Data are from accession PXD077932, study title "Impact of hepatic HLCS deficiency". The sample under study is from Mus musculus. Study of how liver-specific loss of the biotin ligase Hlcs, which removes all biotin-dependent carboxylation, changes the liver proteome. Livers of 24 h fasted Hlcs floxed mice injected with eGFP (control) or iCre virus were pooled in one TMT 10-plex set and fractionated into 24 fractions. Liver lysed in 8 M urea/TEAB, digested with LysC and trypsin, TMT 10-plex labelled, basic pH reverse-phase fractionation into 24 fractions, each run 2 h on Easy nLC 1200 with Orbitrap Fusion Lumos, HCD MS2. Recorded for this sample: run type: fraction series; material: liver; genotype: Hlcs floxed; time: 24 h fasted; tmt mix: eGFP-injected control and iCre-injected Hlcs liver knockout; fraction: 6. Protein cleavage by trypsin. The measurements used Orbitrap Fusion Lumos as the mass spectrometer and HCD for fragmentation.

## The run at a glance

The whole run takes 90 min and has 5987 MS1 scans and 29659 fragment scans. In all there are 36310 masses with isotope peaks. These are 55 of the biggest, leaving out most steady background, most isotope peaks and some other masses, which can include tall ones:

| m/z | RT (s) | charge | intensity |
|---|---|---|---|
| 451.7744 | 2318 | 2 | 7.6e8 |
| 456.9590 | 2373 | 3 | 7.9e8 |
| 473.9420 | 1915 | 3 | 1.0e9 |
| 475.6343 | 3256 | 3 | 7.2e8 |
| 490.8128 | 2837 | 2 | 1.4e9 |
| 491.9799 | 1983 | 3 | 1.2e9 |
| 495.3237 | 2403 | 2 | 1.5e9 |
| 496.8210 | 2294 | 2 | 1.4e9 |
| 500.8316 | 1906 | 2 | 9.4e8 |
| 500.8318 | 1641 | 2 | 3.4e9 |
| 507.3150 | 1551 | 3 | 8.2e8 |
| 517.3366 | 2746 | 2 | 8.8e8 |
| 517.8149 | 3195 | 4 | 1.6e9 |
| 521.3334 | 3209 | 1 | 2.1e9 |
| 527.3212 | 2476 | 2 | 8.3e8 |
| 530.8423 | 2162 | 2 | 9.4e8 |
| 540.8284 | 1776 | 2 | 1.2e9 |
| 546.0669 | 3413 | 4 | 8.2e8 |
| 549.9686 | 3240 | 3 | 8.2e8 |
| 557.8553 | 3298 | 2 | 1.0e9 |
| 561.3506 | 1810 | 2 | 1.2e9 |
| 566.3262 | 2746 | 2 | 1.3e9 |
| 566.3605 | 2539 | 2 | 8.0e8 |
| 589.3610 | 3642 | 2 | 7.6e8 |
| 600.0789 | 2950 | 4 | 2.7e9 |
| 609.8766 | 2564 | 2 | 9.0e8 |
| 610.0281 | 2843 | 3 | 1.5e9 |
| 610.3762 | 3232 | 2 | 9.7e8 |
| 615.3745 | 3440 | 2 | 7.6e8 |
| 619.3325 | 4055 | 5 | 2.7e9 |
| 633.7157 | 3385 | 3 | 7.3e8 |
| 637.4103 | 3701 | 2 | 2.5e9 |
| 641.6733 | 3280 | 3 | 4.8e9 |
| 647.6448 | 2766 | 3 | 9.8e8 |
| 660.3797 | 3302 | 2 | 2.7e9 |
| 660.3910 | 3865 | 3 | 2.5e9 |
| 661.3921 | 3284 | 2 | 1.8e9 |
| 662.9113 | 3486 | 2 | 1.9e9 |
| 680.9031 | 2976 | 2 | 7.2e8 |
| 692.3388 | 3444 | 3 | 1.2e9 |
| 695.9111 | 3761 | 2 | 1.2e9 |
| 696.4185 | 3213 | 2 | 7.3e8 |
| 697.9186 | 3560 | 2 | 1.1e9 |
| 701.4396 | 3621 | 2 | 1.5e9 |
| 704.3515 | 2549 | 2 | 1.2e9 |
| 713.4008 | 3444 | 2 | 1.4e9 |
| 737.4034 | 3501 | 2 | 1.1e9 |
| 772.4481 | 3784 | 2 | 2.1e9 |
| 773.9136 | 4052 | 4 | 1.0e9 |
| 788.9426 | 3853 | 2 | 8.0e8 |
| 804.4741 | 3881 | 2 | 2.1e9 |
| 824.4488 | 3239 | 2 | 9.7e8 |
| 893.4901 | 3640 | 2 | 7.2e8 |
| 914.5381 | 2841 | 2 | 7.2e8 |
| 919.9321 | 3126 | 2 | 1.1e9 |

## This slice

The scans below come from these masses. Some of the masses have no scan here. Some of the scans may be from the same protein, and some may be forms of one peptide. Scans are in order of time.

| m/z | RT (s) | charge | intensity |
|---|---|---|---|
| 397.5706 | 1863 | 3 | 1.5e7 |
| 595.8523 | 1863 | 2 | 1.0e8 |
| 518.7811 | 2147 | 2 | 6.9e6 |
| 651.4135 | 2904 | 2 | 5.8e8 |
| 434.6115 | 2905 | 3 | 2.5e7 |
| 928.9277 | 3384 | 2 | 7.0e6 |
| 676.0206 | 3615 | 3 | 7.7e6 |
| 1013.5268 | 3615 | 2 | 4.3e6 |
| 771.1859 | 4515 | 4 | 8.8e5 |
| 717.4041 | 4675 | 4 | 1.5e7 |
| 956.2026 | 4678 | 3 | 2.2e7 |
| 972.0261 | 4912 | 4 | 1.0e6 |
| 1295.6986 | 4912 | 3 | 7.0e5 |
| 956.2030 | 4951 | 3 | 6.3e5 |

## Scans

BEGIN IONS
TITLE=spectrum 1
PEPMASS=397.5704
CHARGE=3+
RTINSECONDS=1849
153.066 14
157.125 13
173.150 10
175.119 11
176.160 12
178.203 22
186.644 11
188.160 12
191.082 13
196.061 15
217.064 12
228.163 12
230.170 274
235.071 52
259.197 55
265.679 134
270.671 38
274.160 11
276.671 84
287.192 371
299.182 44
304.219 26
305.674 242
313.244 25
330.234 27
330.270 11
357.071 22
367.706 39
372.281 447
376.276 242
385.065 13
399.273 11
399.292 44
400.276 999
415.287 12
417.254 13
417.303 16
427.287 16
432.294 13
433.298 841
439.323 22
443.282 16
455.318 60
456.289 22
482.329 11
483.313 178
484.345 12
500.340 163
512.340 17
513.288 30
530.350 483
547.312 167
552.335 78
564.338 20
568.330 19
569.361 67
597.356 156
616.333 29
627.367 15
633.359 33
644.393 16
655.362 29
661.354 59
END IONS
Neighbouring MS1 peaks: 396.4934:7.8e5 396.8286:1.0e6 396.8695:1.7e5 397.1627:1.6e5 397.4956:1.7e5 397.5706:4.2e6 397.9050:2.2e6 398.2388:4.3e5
Fragment ions: 376.276 y1 +K(+229.16), 433.298 y2 +G, 530.350 y3 +P, 265.679 y3(2+), 644.393 y4 +N, 287.192 b1 +(+229.16)-G, 400.276 b2 +L, 547.312 b3 +M(+15.99), 661.354 b4 +N, 415.287 y2-H2O, 512.340 y3-H2O, 627.367 y4-NH3, 483.313 b3-CH4SO, 597.356 b4-CH4SO, 259.197 a1, 372.281 a2, 633.359 a4, 230.170 whole tag
Assignment: (+229.16)-GLM(+15.99)NPGK(+229.16), probability 0.99

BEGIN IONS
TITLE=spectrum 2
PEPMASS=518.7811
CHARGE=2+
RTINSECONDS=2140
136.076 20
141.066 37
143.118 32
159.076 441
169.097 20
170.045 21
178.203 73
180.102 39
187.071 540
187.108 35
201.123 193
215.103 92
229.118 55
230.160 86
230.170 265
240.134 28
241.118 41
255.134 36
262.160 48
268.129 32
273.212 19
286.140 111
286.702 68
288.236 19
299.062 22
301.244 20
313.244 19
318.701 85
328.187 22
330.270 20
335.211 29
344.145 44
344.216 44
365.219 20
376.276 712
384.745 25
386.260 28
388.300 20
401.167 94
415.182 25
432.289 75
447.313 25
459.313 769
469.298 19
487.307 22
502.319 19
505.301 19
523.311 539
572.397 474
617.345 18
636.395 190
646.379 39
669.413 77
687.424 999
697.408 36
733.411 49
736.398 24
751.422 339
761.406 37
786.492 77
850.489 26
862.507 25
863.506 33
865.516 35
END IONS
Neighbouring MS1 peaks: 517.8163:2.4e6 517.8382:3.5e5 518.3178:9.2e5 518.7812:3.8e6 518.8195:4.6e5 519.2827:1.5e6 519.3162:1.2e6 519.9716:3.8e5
Fragment ions: 376.276 y1 +K(+229.16), 523.311 y2 +M(+15.99), 636.395 y3 +L, 751.422 y4 +D, 850.489 y5 +V, 187.071 b2 +DA, 286.140 b3 +V, 401.167 b4 +D, 459.313 y2-CH4SO, 505.301 y2-H2O, 572.397 y3-CH4SO, 687.424 y4-CH4SO, 733.411 y4-H2O, 786.492 y5-CH4SO, 268.129 b3-H2O, 159.076 a2, 187.108 internal VD-CO, 201.123 internal DL-CO, 215.103 internal VD, 229.118 internal DL, 328.187 internal VDL, 230.170 whole tag
Assignment: DAVDLM(+15.99)K(+229.16), probability 0.99

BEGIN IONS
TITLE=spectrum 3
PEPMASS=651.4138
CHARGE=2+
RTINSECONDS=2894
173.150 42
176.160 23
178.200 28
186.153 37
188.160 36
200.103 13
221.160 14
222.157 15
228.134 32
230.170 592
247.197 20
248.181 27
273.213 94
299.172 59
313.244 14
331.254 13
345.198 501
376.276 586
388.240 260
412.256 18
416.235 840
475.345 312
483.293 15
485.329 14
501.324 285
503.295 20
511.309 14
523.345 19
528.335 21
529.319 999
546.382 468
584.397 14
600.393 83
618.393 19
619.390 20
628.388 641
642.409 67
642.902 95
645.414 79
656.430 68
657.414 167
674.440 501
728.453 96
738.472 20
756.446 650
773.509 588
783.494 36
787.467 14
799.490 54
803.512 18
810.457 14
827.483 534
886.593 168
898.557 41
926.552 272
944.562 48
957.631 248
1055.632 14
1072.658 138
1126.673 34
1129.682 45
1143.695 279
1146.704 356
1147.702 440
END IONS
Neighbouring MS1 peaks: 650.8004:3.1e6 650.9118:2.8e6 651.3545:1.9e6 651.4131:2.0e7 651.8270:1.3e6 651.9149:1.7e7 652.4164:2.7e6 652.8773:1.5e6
Fragment ions: 376.276 y1 +K(+229.16), 475.345 y2 +V, 546.382 y3 +A, 674.440 y4 +Q, 773.509 y5 +V, 886.593 y6 +I, 957.631 y7 +A, 345.198 b1 +(+229.16)-D, 416.235 b2 +A, 529.319 b3 +I, 628.388 b4 +V, 756.446 b5 +Q, 827.483 b6 +A, 926.552 b7 +V, 656.430 y4-H2O, 657.414 y4-NH3, 511.309 b3-H2O, 810.457 b6-NH3, 388.240 a2, 501.324 a3, 600.393 a4, 728.453 a5, 799.490 a6, 898.557 a7, 642.409 prec-H2O(2+), 642.902 prec-NH3(2+), 200.103 internal QA, 228.134 internal VQ, 299.172 internal VQA, 412.256 internal AIVQ, 230.170 whole tag
Assignment: (+229.16)-DAIVQAVK(+229.16), probability 0.99

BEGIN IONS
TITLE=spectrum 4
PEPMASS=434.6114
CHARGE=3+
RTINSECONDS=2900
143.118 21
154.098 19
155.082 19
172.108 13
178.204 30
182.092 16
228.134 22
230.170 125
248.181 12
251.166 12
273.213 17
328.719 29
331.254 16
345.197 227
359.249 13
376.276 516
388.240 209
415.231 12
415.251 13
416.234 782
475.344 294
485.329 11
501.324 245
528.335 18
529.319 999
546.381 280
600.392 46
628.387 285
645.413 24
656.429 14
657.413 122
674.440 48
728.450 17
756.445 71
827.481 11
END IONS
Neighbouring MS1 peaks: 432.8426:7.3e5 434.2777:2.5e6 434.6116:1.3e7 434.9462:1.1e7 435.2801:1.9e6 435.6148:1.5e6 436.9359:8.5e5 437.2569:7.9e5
The same neutral mass as scan 3, at another charge and at about the same time. The peaks in common include that scan's b3, b4, b5, b6, y1, y2, y3 and y4.
Fragment ions: 376.276 y1 +K(+229.16), 475.344 y2 +V, 546.381 y3 +A, 674.440 y4 +Q, 345.197 b1 +(+229.16)-D, 416.234 b2 +A, 529.319 b3 +I, 628.387 b4 +V, 756.445 b5 +Q, 827.481 b6 +A, 359.249 y1-NH3, 656.429 y4-H2O, 657.413 y4-NH3, 388.240 a2, 501.324 a3, 600.392 a4, 728.450 a5, 228.134 internal VQ, 230.170 whole tag
Assignment: (+229.16)-DAIVQAVK(+229.16), probability 0.99

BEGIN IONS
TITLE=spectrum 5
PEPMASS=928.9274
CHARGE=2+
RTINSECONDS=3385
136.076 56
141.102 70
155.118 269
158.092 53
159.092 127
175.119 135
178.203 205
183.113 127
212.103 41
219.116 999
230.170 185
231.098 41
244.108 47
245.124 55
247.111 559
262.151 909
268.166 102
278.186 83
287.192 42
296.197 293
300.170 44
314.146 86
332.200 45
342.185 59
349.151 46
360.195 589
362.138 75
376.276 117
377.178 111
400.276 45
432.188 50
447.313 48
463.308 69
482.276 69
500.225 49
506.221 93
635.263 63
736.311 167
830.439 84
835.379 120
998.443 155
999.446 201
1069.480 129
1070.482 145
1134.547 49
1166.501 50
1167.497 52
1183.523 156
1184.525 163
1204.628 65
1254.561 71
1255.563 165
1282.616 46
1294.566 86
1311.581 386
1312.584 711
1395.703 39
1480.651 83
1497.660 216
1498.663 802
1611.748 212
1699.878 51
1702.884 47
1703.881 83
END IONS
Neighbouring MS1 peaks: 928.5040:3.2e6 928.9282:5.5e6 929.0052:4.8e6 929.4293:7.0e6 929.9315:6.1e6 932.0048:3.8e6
Fragment ions: 175.119 y1 +R, 262.151 y2 +S, 377.178 y3 +D, 506.221 y4 +E, 635.263 y5 +E, 736.311 y6 +T, 835.379 y7 +V, 998.443 y8 +Y, 1069.480 y9 +A, 1183.523 y10 +N, 1254.561 y11 +A, 1311.581 y12 +G, 1497.660 y13 +W, 247.111 b2 +M(+15.99)V, 360.195 b3 +I, 158.092 y1-NH3, 245.124 y2-NH3, 1166.501 y10-NH3, 1294.566 y12-NH3, 183.113 b2-CH4SO, 296.197 b3-CH4SO, 342.185 b3-H2O, 482.276 b4-CH4SO, 219.116 a2, 332.200 a3, 231.098 internal TE, 244.108 internal WG, 300.170 internal IW, 314.146 internal GANA, 349.151 internal NAY, 136.076 Y immonium, 159.092 W immonium, 1070.482 y9 13C, 1167.497 y10-NH3 13C, 1184.525 y10 13C
Assignment: M(+15.99)VIWGANAYVTEEDSR, probability 0.99

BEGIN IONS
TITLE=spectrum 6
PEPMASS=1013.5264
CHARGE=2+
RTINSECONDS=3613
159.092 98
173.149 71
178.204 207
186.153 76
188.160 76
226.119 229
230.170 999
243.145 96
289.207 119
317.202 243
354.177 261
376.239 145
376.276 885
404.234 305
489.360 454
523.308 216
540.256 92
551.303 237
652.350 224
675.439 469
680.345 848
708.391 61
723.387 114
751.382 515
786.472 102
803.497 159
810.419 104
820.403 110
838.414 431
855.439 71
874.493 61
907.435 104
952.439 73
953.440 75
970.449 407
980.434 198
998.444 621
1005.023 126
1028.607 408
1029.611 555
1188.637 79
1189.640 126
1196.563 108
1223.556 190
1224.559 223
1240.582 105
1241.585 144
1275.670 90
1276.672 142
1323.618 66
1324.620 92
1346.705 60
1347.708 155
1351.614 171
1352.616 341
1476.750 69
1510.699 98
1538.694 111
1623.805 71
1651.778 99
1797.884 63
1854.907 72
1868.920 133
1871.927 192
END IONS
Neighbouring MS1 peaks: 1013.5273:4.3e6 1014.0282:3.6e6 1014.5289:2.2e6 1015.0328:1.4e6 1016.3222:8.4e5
Fragment ions: 376.276 y1 +K(+229.16), 489.360 y2 +I, 675.439 y3 +W, 803.497 y4 +Q, 1028.607 y6 +PQ, 1188.637 y7 +C(+57.02), 1275.670 y8 +S, 1346.705 y9 +A, 317.202 b1 +(+229.16)-S, 404.234 b2 +S, 551.303 b3 +F, 680.345 b4 +E, 751.382 b5 +A, 838.414 b6 +S, 998.444 b7 +C(+57.02), 1223.556 b9 +PQ, 1351.614 b10 +Q, 786.472 y4-NH3, 820.403 b6-H2O, 980.434 b7-H2O, 289.207 a1, 376.239 a2, 523.308 a3, 652.350 a4, 723.387 a5, 810.419 a6, 970.449 a7, 1323.618 a10, 226.119 internal PQ, 354.177 internal PQQ, 540.256 internal PQQW, 159.092 W immonium, 230.170 whole tag, 1224.559 b9 13C, 1324.620 a10 13C
Assignment: (+229.16)-SSFEASC(+57.02)PQQWIK(+229.16), probability 0.99

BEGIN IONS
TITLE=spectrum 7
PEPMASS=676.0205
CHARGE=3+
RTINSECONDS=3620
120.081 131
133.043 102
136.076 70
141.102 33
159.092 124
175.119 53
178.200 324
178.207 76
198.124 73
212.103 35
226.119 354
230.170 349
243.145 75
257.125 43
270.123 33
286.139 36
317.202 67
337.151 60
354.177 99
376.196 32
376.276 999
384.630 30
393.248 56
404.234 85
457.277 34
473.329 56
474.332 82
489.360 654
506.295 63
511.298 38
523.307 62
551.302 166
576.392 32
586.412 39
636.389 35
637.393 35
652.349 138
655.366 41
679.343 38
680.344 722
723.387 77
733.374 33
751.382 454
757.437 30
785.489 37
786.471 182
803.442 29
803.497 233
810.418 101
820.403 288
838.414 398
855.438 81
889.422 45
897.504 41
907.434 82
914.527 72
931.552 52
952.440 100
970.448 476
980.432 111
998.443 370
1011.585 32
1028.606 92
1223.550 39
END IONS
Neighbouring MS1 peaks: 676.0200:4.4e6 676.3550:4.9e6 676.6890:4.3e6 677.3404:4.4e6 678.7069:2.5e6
Same neutral mass as scan 6, in a different charge state and at about the same time. Shared peaks include that scan's b5, b6, b7, b9, y1, y2, y4 and y6.
Fragment ions: 376.276 y1 +K(+229.16), 489.360 y2 +I, 803.497 y4 +QW, 931.552 y5 +Q, 1028.606 y6 +P, 317.202 b1 +(+229.16)-S, 404.234 b2 +S, 551.302 b3 +F, 680.344 b4 +E, 751.382 b5 +A, 838.414 b6 +S, 998.443 b7 +C(+57.02), 1223.550 b9 +PQ, 785.489 y4-H2O, 786.471 y4-NH3, 914.527 y5-NH3, 1011.585 y6-NH3, 506.295 y6-NH3(2+), 733.374 b5-H2O, 820.403 b6-H2O, 980.432 b7-H2O, 523.307 a3, 652.349 a4, 723.387 a5, 810.418 a6, 970.448 a7, 198.124 internal PQ-CO, 226.119 internal PQ, 257.125 internal QQ, 354.177 internal PQQ, 120.081 F immonium, 133.043 C(cam) immonium, 159.092 W immonium, 230.170 whole tag
Assignment: (+229.16)-SSFEASC(+57.02)PQQWIK(+229.16), probability 0.99

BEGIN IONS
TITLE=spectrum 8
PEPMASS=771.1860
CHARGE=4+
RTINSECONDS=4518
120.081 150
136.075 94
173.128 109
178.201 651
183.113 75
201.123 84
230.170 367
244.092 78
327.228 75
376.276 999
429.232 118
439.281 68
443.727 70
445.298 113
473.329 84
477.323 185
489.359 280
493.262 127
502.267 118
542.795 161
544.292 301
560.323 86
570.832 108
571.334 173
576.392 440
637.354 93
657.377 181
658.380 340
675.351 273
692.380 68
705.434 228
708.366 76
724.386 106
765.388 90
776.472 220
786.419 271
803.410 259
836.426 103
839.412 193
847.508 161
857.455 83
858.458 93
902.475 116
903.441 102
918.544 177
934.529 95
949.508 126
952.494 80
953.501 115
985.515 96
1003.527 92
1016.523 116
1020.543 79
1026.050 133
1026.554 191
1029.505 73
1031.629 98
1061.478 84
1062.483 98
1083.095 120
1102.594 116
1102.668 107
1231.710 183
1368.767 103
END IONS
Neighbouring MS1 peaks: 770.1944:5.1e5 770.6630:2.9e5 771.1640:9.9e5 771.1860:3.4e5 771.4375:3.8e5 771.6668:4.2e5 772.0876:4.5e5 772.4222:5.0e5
Fragment ions: 376.276 y1 +K(+229.16), 489.359 y2 +L, 576.392 y3 +S, 705.434 y4 +E, 776.472 y5 +A, 847.508 y6 +A, 918.544 y7 +A, 1031.629 y8 +L, 1102.668 y9 +A, 1231.710 y10 +E, 1368.767 y11 +H, 445.298 b2 +SK(+229.16), 560.323 b3 +D, 675.351 b4 +D, 803.410 b5 +Q, 902.475 b6 +V, 1003.527 b7 +T, 502.267 b7(2+), 1102.594 b8 +V, 1026.050 b18(2+), 985.515 b7-H2O, 493.262 b7-H2O(2+), 542.795 b8-H2O(2+), 173.128 internal VT-CO, 183.113 internal VT-H2O, 201.123 internal VT, 244.092 internal DQ, 230.170 whole tag, 1026.554 b18(2+) 13C
Assignment: SK(+229.16)DDQVTVIGAGVTLHEALAAAESLK(+229.16), probability 0.99

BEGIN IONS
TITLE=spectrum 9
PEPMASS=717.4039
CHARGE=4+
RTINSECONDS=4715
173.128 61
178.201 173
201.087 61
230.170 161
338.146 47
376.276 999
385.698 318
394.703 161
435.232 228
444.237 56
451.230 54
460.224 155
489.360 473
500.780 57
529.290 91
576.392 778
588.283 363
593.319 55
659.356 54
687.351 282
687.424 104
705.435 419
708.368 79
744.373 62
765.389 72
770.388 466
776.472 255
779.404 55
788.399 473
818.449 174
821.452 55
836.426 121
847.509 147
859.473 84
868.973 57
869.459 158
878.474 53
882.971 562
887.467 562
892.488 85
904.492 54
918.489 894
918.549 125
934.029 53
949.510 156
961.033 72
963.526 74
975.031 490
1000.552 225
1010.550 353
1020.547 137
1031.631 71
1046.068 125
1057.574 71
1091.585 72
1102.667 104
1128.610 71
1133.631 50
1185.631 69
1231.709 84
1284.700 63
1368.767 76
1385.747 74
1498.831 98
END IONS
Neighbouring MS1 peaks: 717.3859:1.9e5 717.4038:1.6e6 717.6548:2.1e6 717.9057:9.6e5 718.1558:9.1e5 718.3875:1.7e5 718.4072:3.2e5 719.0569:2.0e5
Compared with scan 8, the neutral mass is about 215.13 Da lighter. Shared peaks include scan 8's y4, y5, y6, y7, y8, y9, y10 and y11. Moved by the same mass: that scan's b4 to 460.224 (b2 here), b5 to 588.283 (b3 here), b6 to 687.351 (b4 here), b7 to 788.399 (b5 here), b8 to 887.467 (b6 here).
Fragment ions: 376.276 y1 +K(+229.16), 489.360 y2 +L, 576.392 y3 +S, 705.435 y4 +E, 776.472 y5 +A, 847.509 y6 +A, 918.549 y7 +A, 1031.631 y8 +L, 1102.667 y9 +A, 1231.709 y10 +E, 1368.767 y11 +H, 934.029 y17(2+), 460.224 b2 +(+229.16)-DD, 588.283 b3 +Q, 687.351 b4 +V, 788.399 b5 +T, 887.467 b6 +V, 1000.552 b7 +I, 1057.574 b8 +G, 1128.610 b9 +A, 1185.631 b10 +G, 1284.700 b11 +V, 1385.747 b12 +T, 1498.831 b13 +L, 818.449 b14(2+) +H, 882.971 b15(2+) +E, 918.489 b16(2+) +A, 975.031 b17(2+) +L, 1010.550 b18(2+) +A, 1046.068 b19(2+) +A, 687.424 y4-H2O, 770.388 b5-H2O, 869.459 b6-H2O, 659.356 a4, 859.473 a6, 201.087 internal EA, 338.146 internal HEA, 451.230 internal LHEA, 230.170 whole tag
Assignment: (+229.16)-DDQVTVIGAGVTLHEALAAAESLK(+229.16), probability 0.99

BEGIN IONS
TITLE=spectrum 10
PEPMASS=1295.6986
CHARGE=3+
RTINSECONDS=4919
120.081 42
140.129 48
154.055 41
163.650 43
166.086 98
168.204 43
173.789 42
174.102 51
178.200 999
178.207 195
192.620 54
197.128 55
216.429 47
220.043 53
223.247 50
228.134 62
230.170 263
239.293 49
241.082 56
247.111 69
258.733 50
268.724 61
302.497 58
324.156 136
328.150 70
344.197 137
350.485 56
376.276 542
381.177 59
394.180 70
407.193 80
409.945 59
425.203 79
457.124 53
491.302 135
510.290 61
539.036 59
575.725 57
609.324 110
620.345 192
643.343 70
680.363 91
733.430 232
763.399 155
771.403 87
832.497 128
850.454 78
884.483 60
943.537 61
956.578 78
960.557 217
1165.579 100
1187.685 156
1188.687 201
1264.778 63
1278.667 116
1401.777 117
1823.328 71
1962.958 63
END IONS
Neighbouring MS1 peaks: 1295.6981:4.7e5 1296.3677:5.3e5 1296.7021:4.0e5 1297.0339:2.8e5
Fragment ions: 376.276 y1 +K(+229.16), 491.302 y2 +D, 620.345 y3 +E, 733.430 y4 +L, 832.497 y5 +V, 960.557 y6 +Q, 1187.685 y8 +NL, 1401.777 y10 +DV, 247.111 b2 +VM(+15.99), 394.180 b3 +F, 850.454 b7, 943.537 y6-NH3, 324.156 internal PPE, 328.150 internal PET, 344.197 internal FPV, 425.203 internal PPET, 609.324 internal PPETLA, 643.343 internal PVFLGE, 120.081 F immonium, 230.170 whole tag, 1188.687 y8 13C
Assignment: VM(+15.99)FPVFLGEQIPPETLAATLAELDVNLQVLEDK(+229.16), probability 0.90

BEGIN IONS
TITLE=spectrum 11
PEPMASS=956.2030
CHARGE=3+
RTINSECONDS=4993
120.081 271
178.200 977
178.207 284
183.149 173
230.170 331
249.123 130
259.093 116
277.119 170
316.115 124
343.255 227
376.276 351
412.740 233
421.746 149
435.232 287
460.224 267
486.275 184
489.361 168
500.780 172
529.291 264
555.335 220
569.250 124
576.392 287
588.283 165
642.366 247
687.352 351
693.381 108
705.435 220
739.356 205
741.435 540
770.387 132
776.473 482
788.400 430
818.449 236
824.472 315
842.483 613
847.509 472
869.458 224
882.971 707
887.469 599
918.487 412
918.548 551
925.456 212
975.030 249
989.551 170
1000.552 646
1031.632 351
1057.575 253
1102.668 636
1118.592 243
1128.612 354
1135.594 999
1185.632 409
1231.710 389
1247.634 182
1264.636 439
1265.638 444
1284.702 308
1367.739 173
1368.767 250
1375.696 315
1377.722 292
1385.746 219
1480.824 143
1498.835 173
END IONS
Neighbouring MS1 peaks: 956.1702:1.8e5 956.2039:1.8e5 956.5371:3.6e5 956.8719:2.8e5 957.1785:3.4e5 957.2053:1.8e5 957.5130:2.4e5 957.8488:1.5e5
Same neutral mass as scan 9, in a different charge state, but 5 min later. Recurring here: that scan's y4, y5, y6, y7, y8, y9, y10 and y11.
Fragment ions: 376.276 y1 +K(+229.16), 489.361 y2 +L, 576.392 y3 +S, 705.435 y4 +E, 776.473 y5 +A, 847.509 y6 +A, 918.548 y7 +A, 1031.632 y8 +L, 1102.668 y9 +A, 1231.710 y10 +E, 1368.767 y11 +H, 741.435 y12(2+) +L, 460.224 b2 +(+229.16)-DD, 588.283 b3 +Q, 687.352 b4 +V, 788.400 b5 +T, 887.469 b6 +V, 1000.552 b7 +I, 1057.575 b8 +G, 1128.612 b9 +A, 1185.632 b10 +G, 1284.702 b11 +V, 1385.746 b12 +T, 1498.835 b13 +L, 818.449 b14(2+) +H, 882.971 b15(2+) +E, 918.487 b16(2+) +A, 975.030 b17(2+) +L, 770.387 b5-H2O, 869.458 b6-H2O, 1367.739 b12-H2O, 1480.824 b13-H2O, 230.170 whole tag
Assignment: (+229.16)-DDQVTVIGAGVTLHEALAAAESLK(+229.16), probability 0.99
Likely co-fragmented peptide: (+229.16)-LPDSVTFEEGALIEPLSVGIYAC(+57.02)R (3+, m/z 955.83): 555.335 b3, 569.250 y4, 642.366 b4, 739.356 y6, 842.483 b6, 925.456 y8, 989.551 b7, 1118.592 b8, 1135.594 y10, 1247.634 b9, 1264.636 y11, 1375.696 b11, 1377.722 y12

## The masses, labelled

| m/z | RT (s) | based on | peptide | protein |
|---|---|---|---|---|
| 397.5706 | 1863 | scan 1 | (+229.16)-GLM(+15.99)NPGK(+229.16) | Ldhd |
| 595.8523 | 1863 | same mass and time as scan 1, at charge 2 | (+229.16)-GLM(+15.99)NPGK(+229.16) | Ldhd |
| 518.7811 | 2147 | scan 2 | DAVDLM(+15.99)K(+229.16) | Bphl |
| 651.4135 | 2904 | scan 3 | (+229.16)-DAIVQAVK(+229.16) | Tkt |
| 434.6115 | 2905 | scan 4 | (+229.16)-DAIVQAVK(+229.16) | Tkt |
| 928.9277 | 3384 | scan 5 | M(+15.99)VIWGANAYVTEEDSR | Bphl |
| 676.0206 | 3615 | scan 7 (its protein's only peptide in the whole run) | (+229.16)-SSFEASC(+57.02)PQQWIK(+229.16) | Coa6 (rests on one peptide) |
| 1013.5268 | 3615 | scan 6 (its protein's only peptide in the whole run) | (+229.16)-SSFEASC(+57.02)PQQWIK(+229.16) | Coa6 (rests on one peptide) |
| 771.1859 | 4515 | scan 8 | SK(+229.16)DDQVTVIGAGVTLHEALAAAESLK(+229.16) | Tkt |
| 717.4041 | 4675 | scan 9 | (+229.16)-DDQVTVIGAGVTLHEALAAAESLK(+229.16) | Tkt |
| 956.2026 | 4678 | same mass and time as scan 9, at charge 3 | (+229.16)-DDQVTVIGAGVTLHEALAAAESLK(+229.16) | Tkt |
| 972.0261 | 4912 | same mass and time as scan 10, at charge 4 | VM(+15.99)FPVFLGEQIPPETLAATLAELDVNLQVLEDK(+229.16) | Gstt1 |
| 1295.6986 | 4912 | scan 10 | VM(+15.99)FPVFLGEQIPPETLAATLAELDVNLQVLEDK(+229.16) | Gstt1 |
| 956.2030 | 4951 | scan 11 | (+229.16)-DDQVTVIGAGVTLHEALAAAESLK(+229.16) | Tkt |

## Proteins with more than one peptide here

- Scans 2 and 5: 2 peptides of Serine hydrolase BPHL (Bphl, Q8R164). These scans cover residues 120-126 and 159-174 of its 291 residues.
- Scans 3, 4, 8, 9 and 11: 3 peptides of Transketolase (Tkt, P40142). These scans cover residues 498-523 and 610-617 of its 623 residues.